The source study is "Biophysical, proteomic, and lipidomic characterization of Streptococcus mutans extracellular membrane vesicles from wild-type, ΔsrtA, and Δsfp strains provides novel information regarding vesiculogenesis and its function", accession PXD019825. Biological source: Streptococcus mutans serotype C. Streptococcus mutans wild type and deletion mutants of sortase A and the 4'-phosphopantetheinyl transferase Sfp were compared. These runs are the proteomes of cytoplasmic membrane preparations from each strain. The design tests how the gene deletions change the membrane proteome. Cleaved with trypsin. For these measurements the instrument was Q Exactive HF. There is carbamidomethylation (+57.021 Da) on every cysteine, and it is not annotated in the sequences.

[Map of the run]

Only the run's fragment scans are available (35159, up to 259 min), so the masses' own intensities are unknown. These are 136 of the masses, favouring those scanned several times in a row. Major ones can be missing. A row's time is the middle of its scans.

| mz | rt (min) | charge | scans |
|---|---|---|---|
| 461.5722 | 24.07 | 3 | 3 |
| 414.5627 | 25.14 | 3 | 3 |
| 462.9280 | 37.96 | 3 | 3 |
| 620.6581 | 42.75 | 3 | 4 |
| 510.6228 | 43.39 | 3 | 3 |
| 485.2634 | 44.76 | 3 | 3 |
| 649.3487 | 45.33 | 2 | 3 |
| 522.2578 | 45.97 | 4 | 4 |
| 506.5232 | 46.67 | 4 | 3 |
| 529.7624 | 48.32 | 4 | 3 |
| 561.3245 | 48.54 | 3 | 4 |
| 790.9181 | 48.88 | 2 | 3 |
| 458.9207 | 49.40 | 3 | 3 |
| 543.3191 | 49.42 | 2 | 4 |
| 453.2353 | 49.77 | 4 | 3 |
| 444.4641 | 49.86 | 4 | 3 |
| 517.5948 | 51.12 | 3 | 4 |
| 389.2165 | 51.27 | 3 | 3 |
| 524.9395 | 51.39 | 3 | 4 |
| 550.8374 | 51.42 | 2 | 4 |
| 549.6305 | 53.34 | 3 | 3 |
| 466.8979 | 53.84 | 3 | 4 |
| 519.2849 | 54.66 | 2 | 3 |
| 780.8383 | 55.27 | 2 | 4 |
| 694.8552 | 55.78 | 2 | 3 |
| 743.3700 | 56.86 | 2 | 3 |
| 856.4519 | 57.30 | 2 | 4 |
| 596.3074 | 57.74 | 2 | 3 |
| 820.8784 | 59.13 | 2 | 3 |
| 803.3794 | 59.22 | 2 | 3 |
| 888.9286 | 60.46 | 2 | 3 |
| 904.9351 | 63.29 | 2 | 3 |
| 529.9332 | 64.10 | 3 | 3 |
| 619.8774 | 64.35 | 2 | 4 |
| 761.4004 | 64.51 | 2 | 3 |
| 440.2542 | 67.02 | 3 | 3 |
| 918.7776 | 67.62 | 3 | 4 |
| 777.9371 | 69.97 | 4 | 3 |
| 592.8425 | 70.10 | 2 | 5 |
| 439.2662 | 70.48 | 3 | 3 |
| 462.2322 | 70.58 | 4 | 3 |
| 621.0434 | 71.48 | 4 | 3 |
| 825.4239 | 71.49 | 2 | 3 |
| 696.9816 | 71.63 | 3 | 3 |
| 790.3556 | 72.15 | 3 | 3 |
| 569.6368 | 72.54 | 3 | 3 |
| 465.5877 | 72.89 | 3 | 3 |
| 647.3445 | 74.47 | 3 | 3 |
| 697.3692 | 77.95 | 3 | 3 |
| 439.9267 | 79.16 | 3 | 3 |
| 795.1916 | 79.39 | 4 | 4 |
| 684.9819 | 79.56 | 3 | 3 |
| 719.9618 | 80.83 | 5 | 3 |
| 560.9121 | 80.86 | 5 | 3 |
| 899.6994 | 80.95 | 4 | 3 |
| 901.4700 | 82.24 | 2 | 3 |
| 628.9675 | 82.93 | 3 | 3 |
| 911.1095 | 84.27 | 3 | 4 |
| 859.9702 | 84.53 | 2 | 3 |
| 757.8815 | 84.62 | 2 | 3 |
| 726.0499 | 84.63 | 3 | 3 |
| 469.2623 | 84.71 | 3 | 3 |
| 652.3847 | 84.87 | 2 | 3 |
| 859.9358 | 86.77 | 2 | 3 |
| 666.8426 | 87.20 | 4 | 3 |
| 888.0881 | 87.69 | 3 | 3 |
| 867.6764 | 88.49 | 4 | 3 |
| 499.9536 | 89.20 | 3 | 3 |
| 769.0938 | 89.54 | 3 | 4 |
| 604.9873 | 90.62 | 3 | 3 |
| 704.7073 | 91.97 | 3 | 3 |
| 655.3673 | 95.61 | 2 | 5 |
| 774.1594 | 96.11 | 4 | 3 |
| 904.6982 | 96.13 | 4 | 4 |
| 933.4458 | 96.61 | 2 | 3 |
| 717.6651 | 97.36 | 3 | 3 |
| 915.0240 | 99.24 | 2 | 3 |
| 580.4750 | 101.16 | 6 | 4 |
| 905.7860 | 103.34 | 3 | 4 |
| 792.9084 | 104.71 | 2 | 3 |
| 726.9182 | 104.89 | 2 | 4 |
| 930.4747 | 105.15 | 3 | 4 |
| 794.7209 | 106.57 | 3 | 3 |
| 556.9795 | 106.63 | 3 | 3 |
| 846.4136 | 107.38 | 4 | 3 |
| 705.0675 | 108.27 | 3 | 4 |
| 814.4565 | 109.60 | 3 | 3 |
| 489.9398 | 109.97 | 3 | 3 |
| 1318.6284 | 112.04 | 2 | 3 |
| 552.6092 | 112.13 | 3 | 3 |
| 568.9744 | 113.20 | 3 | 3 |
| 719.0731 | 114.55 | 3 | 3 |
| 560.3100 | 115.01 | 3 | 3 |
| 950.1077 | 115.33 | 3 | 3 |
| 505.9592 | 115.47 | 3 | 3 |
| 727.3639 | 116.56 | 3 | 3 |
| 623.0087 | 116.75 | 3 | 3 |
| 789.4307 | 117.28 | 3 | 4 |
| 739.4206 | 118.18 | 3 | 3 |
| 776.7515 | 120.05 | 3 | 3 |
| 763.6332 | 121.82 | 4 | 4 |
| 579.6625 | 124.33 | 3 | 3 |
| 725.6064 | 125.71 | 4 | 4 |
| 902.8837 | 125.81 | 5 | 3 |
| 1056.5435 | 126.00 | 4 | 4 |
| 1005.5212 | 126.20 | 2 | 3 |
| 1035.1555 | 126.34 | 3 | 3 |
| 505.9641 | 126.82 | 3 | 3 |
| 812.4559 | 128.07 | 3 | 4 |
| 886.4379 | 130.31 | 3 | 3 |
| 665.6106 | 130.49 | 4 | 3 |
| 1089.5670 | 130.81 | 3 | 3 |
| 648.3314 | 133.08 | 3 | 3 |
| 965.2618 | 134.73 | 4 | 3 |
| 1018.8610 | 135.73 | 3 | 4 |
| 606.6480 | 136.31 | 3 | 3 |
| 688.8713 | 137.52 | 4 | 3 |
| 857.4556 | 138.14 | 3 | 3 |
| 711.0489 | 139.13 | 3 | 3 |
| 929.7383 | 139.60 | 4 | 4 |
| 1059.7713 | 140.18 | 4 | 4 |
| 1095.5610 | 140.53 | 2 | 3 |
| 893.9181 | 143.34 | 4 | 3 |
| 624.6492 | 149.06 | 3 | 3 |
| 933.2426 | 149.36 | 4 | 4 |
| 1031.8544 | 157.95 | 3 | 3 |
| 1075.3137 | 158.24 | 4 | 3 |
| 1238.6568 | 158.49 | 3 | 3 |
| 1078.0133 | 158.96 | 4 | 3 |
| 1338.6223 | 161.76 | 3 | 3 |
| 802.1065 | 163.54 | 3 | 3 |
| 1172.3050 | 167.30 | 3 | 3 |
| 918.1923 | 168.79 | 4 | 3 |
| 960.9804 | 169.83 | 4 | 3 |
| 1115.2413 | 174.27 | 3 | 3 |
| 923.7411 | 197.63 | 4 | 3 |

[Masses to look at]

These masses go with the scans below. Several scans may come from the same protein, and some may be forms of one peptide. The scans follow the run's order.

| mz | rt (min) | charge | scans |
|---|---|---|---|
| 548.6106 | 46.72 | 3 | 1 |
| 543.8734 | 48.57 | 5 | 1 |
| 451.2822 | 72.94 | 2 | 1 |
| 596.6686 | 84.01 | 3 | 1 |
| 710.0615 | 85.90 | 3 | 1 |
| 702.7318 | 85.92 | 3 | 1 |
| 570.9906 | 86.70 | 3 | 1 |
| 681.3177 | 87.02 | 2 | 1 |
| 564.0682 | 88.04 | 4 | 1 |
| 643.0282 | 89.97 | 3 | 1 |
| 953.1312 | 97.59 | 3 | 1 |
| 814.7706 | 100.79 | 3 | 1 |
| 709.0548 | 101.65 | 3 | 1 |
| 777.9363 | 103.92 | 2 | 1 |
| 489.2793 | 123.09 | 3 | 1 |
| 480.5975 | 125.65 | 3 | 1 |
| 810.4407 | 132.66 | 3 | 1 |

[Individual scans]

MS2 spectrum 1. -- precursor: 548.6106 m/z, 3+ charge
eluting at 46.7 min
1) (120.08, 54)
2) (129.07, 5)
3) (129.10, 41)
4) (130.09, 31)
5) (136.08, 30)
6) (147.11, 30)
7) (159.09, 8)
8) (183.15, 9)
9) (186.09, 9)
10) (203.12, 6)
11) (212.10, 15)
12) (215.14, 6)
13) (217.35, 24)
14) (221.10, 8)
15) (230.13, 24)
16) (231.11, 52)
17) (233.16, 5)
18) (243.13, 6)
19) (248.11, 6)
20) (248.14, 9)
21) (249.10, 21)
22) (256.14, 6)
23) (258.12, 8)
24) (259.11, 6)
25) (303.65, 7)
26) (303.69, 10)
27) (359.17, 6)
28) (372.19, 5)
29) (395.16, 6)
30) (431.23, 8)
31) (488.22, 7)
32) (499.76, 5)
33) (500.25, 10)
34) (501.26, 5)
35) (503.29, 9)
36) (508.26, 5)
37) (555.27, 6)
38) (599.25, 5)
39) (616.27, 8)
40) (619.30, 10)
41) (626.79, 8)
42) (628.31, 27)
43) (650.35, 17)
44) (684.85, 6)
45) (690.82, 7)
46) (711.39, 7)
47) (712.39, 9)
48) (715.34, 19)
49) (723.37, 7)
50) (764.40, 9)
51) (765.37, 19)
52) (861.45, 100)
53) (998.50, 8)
Peak assignments:
861.45	y7
120.08	imm. F
129.10	y1-H2O
130.09	y1-NH3
147.11	y1
628.31	y10++
715.34	internal-PNFEQV
765.37	b6-H2O
650.35	y5
212.10	internal-PN
500.25	b4-H2O
619.30	y10-H2O++
248.14	a2
503.29	y4
764.40	y6
431.23	y7++
998.50	y8
626.79	b10-H2O++
258.12	b2-H2O
690.82	b11-H2O++
488.22	internal-PNFE
243.13	internal-LE
684.85	y11++
555.27	y9-NH3++
215.14	internal-LE-CO
259.11	b2-NH3
359.17	internal-PNF
499.76	y8++
372.19	b3-NH3
Call: QFLEQHPNFEQVK 0.99
From: 16S rRNA (cytosine(967)-C(5))-methyltransferase (rsmB, A0AAX1K0Y0)

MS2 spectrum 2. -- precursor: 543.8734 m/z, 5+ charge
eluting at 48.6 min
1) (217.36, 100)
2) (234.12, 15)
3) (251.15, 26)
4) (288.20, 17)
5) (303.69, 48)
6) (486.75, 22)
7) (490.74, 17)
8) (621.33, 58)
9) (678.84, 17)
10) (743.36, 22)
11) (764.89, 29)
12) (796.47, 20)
Peak assignments:
251.15	b2
743.36	y11++
490.74	b9++
678.84	y10++
Call: IHGQKDETAIHEIEENREYYLK 0.60
From: Serine acetyltransferase (cysE, A0AAX1K2D5), if the peptide is right

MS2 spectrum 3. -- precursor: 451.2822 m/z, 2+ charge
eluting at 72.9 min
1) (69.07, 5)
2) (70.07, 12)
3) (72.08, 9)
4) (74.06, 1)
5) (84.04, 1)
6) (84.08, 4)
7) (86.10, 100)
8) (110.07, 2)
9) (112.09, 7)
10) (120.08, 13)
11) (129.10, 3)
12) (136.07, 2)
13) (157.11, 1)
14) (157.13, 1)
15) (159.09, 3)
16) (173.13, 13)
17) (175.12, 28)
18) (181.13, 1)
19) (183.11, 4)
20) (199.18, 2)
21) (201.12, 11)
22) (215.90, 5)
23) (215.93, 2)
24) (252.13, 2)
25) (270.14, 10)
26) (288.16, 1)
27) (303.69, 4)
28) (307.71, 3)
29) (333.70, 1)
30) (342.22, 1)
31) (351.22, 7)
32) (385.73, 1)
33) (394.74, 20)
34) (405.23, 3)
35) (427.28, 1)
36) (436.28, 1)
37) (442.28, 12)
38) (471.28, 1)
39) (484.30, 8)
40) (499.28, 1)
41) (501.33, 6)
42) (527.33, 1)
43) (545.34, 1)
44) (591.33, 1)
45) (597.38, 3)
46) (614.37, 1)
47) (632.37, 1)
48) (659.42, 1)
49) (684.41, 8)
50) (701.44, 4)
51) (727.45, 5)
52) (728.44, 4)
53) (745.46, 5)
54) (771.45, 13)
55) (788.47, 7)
Peak assignments: no ion series assigned
Call: no reliable match

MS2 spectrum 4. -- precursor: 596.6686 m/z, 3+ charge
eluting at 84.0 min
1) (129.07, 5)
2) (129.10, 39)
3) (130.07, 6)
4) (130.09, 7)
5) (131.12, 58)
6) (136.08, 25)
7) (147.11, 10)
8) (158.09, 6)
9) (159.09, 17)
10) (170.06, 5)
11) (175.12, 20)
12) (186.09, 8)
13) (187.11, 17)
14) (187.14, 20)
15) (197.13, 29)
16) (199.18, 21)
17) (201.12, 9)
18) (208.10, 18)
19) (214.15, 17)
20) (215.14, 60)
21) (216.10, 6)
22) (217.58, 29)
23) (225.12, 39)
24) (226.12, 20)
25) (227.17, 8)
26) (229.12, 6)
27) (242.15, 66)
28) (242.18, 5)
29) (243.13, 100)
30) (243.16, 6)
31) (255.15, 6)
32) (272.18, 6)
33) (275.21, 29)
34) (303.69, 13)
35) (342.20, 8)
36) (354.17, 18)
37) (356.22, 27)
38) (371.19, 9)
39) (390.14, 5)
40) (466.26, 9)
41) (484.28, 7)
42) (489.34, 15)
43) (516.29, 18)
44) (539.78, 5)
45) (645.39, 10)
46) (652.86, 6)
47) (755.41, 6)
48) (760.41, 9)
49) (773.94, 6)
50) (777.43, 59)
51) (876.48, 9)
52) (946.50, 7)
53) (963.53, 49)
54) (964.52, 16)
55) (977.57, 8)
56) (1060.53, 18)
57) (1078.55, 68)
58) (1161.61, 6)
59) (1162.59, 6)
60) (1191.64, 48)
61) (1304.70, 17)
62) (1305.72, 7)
Peak assignments:
243.13	internal-LE
1078.55	y9
242.15	b2
215.14	internal-TI
777.43	y6
963.53	y8
1191.64	y10
129.10	y1-H2O
225.12	b2-NH3
275.21	y2
197.13	internal-TI-H2O
356.22	internal-LEI
199.18	internal-IL-CO
187.14	internal-TI-CO
1060.53	y9-H2O
516.29	y13+++
214.15	a2
187.11	internal-SV
489.34	y4
147.11	y1
371.19	internal-QLE
201.12	internal-LD-CO
466.26	b4-H2O
227.17	internal-IL
342.20	internal-ILD
946.50	y8-NH3
130.09	y1-NH3
484.28	b4
229.12	internal-LD
773.94	y13++
652.86	y11++
390.14	internal-CQT
539.78	y9++
Call: IQLEILDSVCQTIKK 0.99
From: 16S rRNA (cytosine(967)-C(5))-methyltransferase (rsmB, A0AAX1K0Y0)

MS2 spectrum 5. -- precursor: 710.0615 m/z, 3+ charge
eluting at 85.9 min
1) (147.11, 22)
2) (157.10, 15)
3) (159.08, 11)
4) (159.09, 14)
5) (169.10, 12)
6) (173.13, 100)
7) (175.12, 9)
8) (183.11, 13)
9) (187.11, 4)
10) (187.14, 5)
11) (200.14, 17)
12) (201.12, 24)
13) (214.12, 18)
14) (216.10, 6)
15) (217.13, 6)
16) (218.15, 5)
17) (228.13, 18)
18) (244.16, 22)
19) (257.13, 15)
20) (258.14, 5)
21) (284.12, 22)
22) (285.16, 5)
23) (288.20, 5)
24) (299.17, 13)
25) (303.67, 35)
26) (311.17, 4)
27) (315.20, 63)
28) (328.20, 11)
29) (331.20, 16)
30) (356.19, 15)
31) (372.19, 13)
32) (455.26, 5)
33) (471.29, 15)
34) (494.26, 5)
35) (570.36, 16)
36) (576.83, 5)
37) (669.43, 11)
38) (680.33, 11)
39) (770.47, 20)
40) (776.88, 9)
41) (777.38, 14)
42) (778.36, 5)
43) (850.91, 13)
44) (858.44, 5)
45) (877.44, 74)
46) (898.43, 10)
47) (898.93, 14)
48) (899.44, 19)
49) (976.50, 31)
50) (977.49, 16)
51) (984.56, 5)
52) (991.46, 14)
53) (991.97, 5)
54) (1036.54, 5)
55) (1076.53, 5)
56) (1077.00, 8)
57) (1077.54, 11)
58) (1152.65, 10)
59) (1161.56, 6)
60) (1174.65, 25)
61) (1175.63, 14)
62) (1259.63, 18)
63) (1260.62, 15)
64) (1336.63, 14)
Peak assignments:
877.44	b10
315.20	y3
976.50	b11
201.12	y2-NH3
147.11	y1
284.12	internal-PAD
770.47	y8
228.13	b3
1259.63	b14
200.14	a3
570.36	y6
471.29	y5
157.10	b2
356.19	b5
257.13	internal-GAGA
299.17	internal-AGAV
669.43	y7
328.20	a5
1152.65	y12
455.26	b6
576.83	y12++
218.15	y2
285.16	b4
984.56	y10
Call: VGAGAVVVSDVPADVTVVGVPAK plus a sodium ion in place of a proton (+21.982 Da), site not determined 0.90
From: Serine acetyltransferase (cysE, A0AAX1K2D5)

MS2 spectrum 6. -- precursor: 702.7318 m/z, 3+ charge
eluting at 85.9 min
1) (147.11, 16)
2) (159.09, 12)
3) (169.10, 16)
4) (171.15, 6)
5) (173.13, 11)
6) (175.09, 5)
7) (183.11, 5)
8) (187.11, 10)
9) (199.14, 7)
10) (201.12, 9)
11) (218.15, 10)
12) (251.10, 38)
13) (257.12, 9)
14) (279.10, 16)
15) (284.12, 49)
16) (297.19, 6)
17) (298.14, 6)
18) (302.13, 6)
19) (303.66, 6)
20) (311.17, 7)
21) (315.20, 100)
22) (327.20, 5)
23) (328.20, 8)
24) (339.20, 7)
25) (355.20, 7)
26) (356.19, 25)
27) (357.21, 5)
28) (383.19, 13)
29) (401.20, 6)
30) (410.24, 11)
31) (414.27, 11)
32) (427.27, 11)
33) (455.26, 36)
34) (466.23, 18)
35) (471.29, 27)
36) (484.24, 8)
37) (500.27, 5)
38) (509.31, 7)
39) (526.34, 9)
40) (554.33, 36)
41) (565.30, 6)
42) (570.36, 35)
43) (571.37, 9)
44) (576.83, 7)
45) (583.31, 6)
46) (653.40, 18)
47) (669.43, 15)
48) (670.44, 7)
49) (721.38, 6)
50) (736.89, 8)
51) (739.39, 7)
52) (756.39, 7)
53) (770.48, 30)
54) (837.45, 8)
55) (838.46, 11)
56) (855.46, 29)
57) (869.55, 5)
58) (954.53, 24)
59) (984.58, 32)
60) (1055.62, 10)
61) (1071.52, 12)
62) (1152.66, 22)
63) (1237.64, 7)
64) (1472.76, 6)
Relative to scan 5, the neutral mass is about 21.99 Da lighter. Shared peaks include scan 5's y3, y5, y6, y7, y8, y10, y12 and y12++. Moved by the same mass: that scan's b10 to 855.46, b11 to 954.53, b14 to 1237.64.
Peak assignments:
315.20	y3
284.12	internal-PAD
455.26	b6
554.33	b7
570.36	y6
984.58	y10
770.48	y8
855.46	b10
471.29	y5
356.19	b5
954.53	b11
1152.66	y12
653.40	b8
169.10	internal-PA
147.11	y1
669.43	y7
383.19	internal-DVPA
427.27	a6
414.27	y4
1055.62	y11
187.11	internal-VS
218.15	y2
526.34	a7
257.12	internal-GAGA
201.12	y2-NH3
328.20	a5
837.45	b10-H2O
484.24	internal-PADVT
199.14	internal-VV
1237.64	b14
576.83	y12++
401.20	internal-VVSD
302.13	internal-VSD
297.19	y3-H2O
583.31	internal-PADVTV
171.15	internal-VV-CO
869.55	y9
327.20	internal-GAVV
357.21	internal-TVVG
Call: VGAGAVVVSDVPADVTVVGVPAK 0.99
From: Serine acetyltransferase (cysE, A0AAX1K2D5)

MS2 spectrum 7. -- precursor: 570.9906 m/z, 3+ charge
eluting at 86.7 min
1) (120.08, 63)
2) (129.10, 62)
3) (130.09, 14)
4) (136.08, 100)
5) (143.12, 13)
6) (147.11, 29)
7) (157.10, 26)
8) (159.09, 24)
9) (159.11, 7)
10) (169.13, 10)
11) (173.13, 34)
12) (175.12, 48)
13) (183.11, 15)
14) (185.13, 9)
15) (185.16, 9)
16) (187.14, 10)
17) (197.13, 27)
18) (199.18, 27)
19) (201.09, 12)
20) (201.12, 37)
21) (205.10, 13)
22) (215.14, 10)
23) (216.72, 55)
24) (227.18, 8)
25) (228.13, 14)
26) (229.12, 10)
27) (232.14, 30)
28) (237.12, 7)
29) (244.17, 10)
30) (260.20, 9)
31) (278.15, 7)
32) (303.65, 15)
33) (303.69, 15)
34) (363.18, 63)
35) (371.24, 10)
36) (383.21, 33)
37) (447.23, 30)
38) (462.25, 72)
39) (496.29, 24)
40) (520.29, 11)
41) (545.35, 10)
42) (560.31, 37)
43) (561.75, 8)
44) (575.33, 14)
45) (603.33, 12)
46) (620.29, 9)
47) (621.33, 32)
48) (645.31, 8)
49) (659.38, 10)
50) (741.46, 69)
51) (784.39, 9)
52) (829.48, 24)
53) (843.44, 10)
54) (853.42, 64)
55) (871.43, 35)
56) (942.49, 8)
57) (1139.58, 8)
Peak assignments:
136.08	imm. Y
741.46	y6
853.42	b7-H2O
129.10	y1-H2O
871.43	b7
383.21	internal-PVW
621.33	b5
147.11	y1
496.29	internal-PVWL
159.09	imm. W
130.09	y1-NH3
603.33	b5-H2O
520.29	b4
371.24	y6++
545.35	y4
784.39	b6
Call: RYSITYSVPVWLVK 0.99
From: 16S rRNA (cytosine(967)-C(5))-methyltransferase (rsmB, A0AAX1K0Y0)

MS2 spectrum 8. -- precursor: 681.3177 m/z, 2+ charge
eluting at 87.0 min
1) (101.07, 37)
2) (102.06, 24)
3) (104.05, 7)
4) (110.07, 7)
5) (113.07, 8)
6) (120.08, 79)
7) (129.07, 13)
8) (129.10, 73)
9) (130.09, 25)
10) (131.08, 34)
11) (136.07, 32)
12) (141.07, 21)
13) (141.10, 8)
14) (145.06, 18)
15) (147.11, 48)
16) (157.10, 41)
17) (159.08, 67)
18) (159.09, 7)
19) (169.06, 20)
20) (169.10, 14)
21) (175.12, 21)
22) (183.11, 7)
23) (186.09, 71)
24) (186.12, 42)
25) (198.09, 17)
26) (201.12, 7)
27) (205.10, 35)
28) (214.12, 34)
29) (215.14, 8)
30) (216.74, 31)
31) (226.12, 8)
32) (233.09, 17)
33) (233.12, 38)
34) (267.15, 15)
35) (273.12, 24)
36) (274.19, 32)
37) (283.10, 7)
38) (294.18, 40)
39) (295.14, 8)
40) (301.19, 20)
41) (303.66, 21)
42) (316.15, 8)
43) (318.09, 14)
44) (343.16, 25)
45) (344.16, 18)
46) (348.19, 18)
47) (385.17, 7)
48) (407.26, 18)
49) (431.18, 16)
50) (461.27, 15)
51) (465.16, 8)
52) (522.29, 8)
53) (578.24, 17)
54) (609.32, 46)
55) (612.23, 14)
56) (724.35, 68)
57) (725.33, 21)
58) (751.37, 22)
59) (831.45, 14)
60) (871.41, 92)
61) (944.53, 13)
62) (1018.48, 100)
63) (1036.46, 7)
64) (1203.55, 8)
Peak assignments:
1018.48	y8
871.41	y7
120.08	imm. F
129.10	y1-H2O
186.09	internal-GQ
724.35	y6
159.08	b2
147.11	y1
609.32	y5
294.18	y2
101.07	imm. Q
131.08	a2
130.09	y1-NH3
273.12	internal-SGQ
141.07	b2-H2O
407.26	y3
344.16	b4
145.06	internal-SG
198.09	b3-H2O
431.18	internal-DSDL
267.15	internal-FF-CO
318.09	internal-DSD
1203.55	y10
295.14	internal-FF
316.15	internal-SDL
465.16	internal-FDSD
522.29	y4
Call: ASGQFFDSDLFK 0.90
From: 16S rRNA (cytosine(967)-C(5))-methyltransferase (rsmB, A0AAX1K0Y0)

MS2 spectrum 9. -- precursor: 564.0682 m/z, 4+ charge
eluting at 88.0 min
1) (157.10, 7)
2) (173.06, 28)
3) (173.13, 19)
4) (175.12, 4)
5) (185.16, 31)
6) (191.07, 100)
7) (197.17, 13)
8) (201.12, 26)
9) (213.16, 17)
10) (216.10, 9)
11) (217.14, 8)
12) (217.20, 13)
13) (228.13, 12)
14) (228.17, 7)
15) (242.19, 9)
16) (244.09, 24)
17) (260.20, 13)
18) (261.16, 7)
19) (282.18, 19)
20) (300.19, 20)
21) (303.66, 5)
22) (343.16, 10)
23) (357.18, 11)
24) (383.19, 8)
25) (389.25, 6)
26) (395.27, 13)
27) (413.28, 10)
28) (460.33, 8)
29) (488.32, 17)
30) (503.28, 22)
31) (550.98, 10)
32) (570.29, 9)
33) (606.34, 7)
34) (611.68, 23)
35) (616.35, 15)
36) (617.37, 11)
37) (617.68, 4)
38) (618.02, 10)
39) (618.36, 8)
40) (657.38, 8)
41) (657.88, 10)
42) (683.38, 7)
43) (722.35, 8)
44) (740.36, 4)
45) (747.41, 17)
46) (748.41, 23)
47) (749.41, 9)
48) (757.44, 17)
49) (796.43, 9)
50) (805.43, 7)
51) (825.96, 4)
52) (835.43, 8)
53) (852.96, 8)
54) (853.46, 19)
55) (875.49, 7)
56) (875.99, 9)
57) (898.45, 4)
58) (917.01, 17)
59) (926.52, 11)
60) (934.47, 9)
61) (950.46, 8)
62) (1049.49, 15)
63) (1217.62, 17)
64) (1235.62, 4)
Peak assignments:
191.07	y2
173.06	y2-H2O
917.01	b17-H2O++
488.32	b4
757.44	b14++
550.98	b15+++
413.28	internal-VTLV
657.88	b12++ iso1
875.99	b16++ iso1
242.19	b2
460.33	a4
657.38	b12++
383.19	internal-PAVD
875.49	b16++
617.68	b17+++
825.96	b15++
Call: KIFVKPAVDLSDISHVTLVGD 0.90
From: Cell shape-determining protein MreC (mreC, A0AAX1K1D3)

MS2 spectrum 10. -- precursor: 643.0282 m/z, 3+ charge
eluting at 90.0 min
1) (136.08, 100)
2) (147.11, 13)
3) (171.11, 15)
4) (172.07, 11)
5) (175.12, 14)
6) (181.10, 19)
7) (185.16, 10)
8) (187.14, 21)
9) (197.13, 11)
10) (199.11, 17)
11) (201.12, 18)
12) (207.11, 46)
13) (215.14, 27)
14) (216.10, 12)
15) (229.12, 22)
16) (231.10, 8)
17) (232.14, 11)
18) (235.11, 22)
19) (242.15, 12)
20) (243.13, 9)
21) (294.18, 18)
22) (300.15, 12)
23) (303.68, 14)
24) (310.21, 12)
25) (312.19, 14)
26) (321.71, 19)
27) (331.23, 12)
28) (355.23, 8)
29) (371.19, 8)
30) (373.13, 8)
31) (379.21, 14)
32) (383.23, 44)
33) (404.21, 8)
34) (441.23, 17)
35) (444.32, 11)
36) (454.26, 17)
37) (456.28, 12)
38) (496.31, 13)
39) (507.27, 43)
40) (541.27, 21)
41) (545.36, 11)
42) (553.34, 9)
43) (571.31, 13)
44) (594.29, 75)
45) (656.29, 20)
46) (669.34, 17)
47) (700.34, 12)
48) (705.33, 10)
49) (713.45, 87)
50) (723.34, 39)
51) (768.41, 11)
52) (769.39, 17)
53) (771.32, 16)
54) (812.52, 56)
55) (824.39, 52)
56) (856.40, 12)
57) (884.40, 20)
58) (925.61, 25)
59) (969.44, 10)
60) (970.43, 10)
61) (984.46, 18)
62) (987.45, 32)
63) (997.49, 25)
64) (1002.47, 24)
Peak assignments:
713.45	y7
812.52	y8
383.23	internal-APTL
215.14	b2
925.61	y9
1002.47	b9
187.14	a2
321.71	y6++
294.18	internal-PTL-H2O
984.46	b9-H2O
312.19	internal-PTL
571.31	b5
496.31	internal-PTLAI
147.11	y1
331.23	y3
700.34	b6
456.28	b4
310.21	b3-H2O
856.40	b8-H2O
545.36	y5
197.13	b2-H2O
444.32	y4
373.13	internal-QDE
Call: ITIQDESSQLVAPTLAIK 0.99
From: 16S rRNA (cytosine(967)-C(5))-methyltransferase (rsmB, A0AAX1K0Y0)
Apparently also in the isolation window: GNPTLEVEVYTESGAFGR, charge 3, m/z 642.65; its peaks: b2 172.07, y1 175.12, y2 232.14, y3 379.21, y5 507.27, y6 594.29, y7 723.34, y8 824.39, y9 987.45

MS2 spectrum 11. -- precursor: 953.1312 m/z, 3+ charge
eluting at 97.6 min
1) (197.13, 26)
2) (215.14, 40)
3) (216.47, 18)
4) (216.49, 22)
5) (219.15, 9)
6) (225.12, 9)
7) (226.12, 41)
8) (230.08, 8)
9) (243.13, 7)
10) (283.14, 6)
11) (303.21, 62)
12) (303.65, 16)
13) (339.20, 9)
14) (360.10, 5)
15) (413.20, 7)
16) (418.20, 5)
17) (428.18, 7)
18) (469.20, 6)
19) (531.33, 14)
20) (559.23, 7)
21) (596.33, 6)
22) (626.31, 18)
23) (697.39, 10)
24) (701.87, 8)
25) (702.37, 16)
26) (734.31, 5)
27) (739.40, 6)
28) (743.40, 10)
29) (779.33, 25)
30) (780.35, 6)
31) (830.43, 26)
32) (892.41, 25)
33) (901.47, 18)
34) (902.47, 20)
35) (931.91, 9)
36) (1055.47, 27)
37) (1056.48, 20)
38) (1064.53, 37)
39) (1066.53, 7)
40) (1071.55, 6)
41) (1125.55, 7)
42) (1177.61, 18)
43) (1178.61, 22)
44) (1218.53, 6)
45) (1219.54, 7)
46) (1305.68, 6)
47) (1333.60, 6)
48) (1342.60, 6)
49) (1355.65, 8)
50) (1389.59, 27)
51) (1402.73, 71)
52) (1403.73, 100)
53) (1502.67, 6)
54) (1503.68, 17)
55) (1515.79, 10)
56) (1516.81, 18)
Peak assignments: no ion series assigned
Call: not identified

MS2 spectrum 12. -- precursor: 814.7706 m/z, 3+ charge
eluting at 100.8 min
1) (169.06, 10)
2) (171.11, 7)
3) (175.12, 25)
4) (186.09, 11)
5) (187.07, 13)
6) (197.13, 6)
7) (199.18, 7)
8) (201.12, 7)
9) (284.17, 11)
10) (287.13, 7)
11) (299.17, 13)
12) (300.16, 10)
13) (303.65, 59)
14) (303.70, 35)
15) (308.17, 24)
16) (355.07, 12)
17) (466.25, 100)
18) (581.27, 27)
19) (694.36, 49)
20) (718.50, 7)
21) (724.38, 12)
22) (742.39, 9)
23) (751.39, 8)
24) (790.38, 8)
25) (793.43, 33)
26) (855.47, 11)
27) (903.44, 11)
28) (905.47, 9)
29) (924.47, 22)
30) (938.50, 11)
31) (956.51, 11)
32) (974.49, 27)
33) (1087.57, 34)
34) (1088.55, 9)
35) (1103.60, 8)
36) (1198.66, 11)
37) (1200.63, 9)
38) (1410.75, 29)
Peak assignments:
1087.57	y9
974.49	y8
308.17	b3
299.17	internal-GQI
724.38	b7-H2O
855.47	b8
284.17	y2
956.51	b9
938.50	b9-H2O
742.39	b7
790.38	y6
287.13	internal-TGQ
171.11	b2
Call: AVHIASYLTTGQIIALDLYDHK 0.90
From: 16S rRNA (cytosine(967)-C(5))-methyltransferase (rsmB, A0AAX1K0Y0)
Apparently also in the isolation window: EGLMTTIHAYTGDQMVLDGPHR, charge 3, m/z 814.72; its peaks: y1 175.12, b2 187.07, b3 300.16, y4 466.25, y5 581.27, y6 694.36, y7 793.43, y8 924.47

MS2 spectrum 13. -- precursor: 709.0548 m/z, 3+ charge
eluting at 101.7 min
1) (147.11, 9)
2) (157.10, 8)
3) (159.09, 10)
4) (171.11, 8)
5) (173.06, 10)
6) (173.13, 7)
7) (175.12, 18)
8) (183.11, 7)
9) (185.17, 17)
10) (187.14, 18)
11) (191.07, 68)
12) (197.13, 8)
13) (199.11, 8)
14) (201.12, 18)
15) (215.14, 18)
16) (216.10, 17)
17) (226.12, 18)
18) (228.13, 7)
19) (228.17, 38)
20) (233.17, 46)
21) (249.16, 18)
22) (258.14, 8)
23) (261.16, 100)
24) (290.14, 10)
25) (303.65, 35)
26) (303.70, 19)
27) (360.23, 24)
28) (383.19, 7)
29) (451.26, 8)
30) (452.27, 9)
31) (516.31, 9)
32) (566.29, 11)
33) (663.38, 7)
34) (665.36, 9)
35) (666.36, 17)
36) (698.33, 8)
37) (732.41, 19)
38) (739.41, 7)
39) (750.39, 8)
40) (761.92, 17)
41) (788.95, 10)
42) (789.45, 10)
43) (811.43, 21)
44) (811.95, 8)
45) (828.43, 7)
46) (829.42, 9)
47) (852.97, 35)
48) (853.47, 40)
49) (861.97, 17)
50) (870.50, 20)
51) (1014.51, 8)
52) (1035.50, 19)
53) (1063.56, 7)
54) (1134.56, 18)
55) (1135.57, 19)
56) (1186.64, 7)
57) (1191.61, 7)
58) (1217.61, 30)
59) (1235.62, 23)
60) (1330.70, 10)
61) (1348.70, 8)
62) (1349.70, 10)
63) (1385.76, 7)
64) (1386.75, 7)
Relative to scan 9, this peptide measures about 128.10 Da lighter. The peaks in common include that scan's y2. Moved by the same mass, divided by the ion's charge: scan 9's b4 to 360.23 (b3 here), b15++ to 761.92 (b14++ here).
Peak assignments:
261.16	b2
191.07	y2
233.17	a2
853.47	b8-NH3
852.97	b16-H2O++
360.23	b3
870.50	b8
761.92	b14++
861.97	b16++
173.06	y2-H2O
290.14	y3
451.26	internal-HVTL
1386.75	b13 iso1
383.19	internal-PAVD
1385.76	b13
Call: IFVKPAVDLSDISHVTLVGD 0.90
From: Cell shape-determining protein MreC (mreC, A0AAX1K1D3)

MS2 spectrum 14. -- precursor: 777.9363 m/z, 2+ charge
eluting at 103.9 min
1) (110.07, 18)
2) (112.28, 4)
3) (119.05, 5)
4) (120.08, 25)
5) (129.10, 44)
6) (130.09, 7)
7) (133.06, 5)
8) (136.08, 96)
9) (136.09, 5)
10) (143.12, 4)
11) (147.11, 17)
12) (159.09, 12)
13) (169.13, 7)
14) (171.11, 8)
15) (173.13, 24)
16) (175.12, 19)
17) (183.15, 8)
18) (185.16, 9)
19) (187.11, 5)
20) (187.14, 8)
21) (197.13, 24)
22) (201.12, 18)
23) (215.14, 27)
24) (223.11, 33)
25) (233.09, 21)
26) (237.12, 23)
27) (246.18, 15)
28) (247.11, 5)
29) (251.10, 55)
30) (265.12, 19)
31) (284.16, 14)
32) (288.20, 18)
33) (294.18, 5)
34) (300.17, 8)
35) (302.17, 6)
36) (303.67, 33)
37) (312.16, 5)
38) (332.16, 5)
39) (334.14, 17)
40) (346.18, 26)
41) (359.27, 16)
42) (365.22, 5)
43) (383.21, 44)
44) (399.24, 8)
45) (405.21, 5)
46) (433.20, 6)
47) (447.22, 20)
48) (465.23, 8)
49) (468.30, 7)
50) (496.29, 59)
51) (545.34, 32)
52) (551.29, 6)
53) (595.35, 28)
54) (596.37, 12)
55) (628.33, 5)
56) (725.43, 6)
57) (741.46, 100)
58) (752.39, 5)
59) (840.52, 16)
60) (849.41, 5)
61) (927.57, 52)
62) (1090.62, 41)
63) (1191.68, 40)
Against scan 7, the neutral mass is about 156.09 Da lighter. Shared peaks include that scan's y1, y4 and y6. Moved by the same mass: scan 7's b5 to 465.23 (b4 here).
Peak assignments:
741.46	y6
136.08	imm. Y
496.29	internal-PVWL
251.10	b2
927.57	y8
129.10	y1-H2O
383.21	internal-PVW
1090.62	y9
1191.68	y10
223.11	a2
545.34	y4
215.14	internal-IT
346.18	b3-H2O
173.13	internal-SI-CO
197.13	internal-VP
237.12	internal-TY-CO
233.09	b2-H2O
447.22	b4-H2O
265.12	internal-TY
201.12	internal-SI
147.11	y1
359.27	y3
840.52	y7
246.18	y2
284.16	internal-SVP
159.09	imm. W
300.17	internal-WL
465.23	b4
187.14	internal-IT-CO
399.24	internal-VWL
169.13	internal-VP-CO
130.09	y1-NH3
302.17	internal-SIT
187.11	internal-SV
247.11	internal-TY-H2O
Call: YSITYSVPVWLVK 0.90
From: 16S rRNA (cytosine(967)-C(5))-methyltransferase (rsmB, A0AAX1K0Y0)

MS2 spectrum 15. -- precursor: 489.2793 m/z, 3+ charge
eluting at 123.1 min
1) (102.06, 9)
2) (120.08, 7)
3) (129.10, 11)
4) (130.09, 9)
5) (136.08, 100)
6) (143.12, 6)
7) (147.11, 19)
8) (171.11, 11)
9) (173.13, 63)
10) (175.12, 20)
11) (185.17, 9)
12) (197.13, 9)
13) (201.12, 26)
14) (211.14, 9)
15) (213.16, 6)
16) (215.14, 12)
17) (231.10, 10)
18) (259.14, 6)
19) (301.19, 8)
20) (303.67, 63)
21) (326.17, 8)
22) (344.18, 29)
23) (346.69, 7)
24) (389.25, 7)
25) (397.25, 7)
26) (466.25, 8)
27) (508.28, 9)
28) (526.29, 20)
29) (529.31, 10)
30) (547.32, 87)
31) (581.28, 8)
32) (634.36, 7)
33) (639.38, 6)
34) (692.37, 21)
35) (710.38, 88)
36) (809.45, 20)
Peak assignments:
136.08	imm. Y
710.38	y6
547.32	y5
173.13	a2
344.18	internal-LTE
201.12	b2
692.37	y6-H2O
175.12	y1
526.29	y9++
809.45	y7
215.14	internal-LT
231.10	internal-TE
529.31	y5-H2O
197.13	internal-LT-H2O
102.06	imm. E
185.17	internal-LV-CO
326.17	internal-LTE-H2O
346.69	y6-H2O++
397.25	b4-H2O
389.25	y3
639.38	b6-H2O
213.16	internal-LV
259.14	y2-NH3
Call: SLLTELVYGTLTR 0.99
From: 16S rRNA (cytosine(967)-C(5))-methyltransferase (rsmB, A0AAX1K0Y0)

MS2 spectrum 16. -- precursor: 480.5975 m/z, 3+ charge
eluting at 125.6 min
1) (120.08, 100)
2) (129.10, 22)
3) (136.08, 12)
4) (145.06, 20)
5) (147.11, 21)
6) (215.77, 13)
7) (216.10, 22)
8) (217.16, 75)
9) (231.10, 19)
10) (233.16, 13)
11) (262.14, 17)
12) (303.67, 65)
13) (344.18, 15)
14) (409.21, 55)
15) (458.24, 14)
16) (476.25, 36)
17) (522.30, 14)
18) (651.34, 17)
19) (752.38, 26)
Peak assignments:
120.08	imm. F
409.21	y3
476.25	b5
752.38	y6
129.10	y1-H2O
216.10	b3
147.11	y1
145.06	b2
231.10	internal-TE
651.34	y5
262.14	y2
344.18	internal-LTE
458.24	b5-H2O
522.30	y4
Call: SGALFVLTEIFDK 0.99
From: 16S rRNA (cytosine(967)-C(5))-methyltransferase (rsmB, A0AAX1K0Y0)

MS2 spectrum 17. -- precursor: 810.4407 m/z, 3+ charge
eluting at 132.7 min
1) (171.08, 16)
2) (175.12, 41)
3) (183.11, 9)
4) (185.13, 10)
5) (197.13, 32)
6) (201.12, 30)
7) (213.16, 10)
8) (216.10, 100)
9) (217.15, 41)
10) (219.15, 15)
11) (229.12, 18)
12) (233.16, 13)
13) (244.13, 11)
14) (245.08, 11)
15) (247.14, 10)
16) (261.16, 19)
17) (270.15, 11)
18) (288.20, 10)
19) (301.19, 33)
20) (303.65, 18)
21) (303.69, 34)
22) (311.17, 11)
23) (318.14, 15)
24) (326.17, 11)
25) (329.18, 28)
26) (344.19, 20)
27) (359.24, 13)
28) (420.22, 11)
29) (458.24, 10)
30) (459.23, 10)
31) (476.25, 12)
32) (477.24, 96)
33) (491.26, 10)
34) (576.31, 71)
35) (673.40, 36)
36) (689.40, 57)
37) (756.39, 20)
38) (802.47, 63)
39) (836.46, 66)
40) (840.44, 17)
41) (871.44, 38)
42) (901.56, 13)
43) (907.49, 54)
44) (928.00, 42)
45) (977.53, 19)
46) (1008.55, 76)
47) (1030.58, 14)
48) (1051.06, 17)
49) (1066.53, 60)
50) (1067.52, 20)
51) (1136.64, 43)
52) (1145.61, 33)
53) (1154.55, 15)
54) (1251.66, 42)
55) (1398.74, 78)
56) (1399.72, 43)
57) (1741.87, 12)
Relative to scan 16, this peptide measures about 989.53 Da heavier. Shared peaks include that scan's b3 and b5. Shifted by that mass: that scan's y1 to 1136.64 (y10 here), y2 to 1251.66 (y11 here), y3 to 1398.74 (y12 here).
Peak assignments:
216.10	b3
1398.74	y12
1008.55	y9
836.46	y7
907.49	y8
1136.64	y10
1251.66	y11
928.00	y16++
175.12	y1
673.40	y6
301.19	a4
329.18	b4
261.16	internal-LF
977.53	y17++
1051.06	y18++
219.15	internal-FV-CO
233.16	internal-LF-CO
359.24	y3
476.25	b5
311.17	b4-H2O
247.14	internal-FV
185.13	internal-AL
213.16	internal-VL
458.24	b5-H2O
288.20	y2
Call: SGALFVLTEIFDKTAYSNIALR 0.99
From: 16S rRNA (cytosine(967)-C(5))-methyltransferase (rsmB, A0AAX1K0Y0)
Apparently also in the isolation window: QALSDAGLSLSEIDEVILVGGSTR, charge 3, m/z 810.77; its peaks: y4 420.22, y5 477.24, y6 576.31, b8 756.39, y8 802.47, b17 1741.87

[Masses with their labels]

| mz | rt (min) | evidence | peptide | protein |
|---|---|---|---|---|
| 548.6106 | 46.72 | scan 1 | QFLEQHPNFEQVK | rsmB |
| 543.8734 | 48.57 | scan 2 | IHGQKDETAIHEIEENREYYLK (uncertain) | cysE, if the peptide is right |
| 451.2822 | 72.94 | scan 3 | unknown | - |
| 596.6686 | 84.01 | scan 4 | IQLEILDSVCQTIKK | rsmB |
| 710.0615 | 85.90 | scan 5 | VGAGAVVVSDVPADVTVVGVPAK with a sodium ion in place of a proton (+21.982 Da) (unlocalised) | cysE |
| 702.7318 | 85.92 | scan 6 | VGAGAVVVSDVPADVTVVGVPAK | cysE |
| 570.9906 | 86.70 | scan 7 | RYSITYSVPVWLVK | rsmB |
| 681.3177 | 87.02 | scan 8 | ASGQFFDSDLFK | rsmB |
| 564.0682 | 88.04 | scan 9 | KIFVKPAVDLSDISHVTLVGD | mreC |
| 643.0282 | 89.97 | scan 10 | ITIQDESSQLVAPTLAIK | rsmB |
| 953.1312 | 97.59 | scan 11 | unknown | - |
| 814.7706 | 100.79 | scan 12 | AVHIASYLTTGQIIALDLYDHK | rsmB |
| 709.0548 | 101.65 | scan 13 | IFVKPAVDLSDISHVTLVGD | mreC |
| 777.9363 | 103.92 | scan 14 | YSITYSVPVWLVK | rsmB |
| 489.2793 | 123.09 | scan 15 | SLLTELVYGTLTR | rsmB |
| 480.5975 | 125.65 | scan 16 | SGALFVLTEIFDK | rsmB |
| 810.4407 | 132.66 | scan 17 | SGALFVLTEIFDKTAYSNIALR | rsmB |

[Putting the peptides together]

- Scans 1, 4, 7, 8, 10, 12, 14, 15, 16 and 17: 10 peptides of 16S rRNA (cytosine(967)-C(5))-methyltransferase (rsmB, A0AAX1K0Y0). These scans cover residues 13-34, 48-60, 147-160, 216-227, 231-248, 264-285, 357-371 and 393-405 of its 440 residues.
- Scans 9 and 13: 2 peptides of Cell shape-determining protein MreC (mreC, A0AAX1K1D3). These scans cover residues 252-272 of its 272 residues.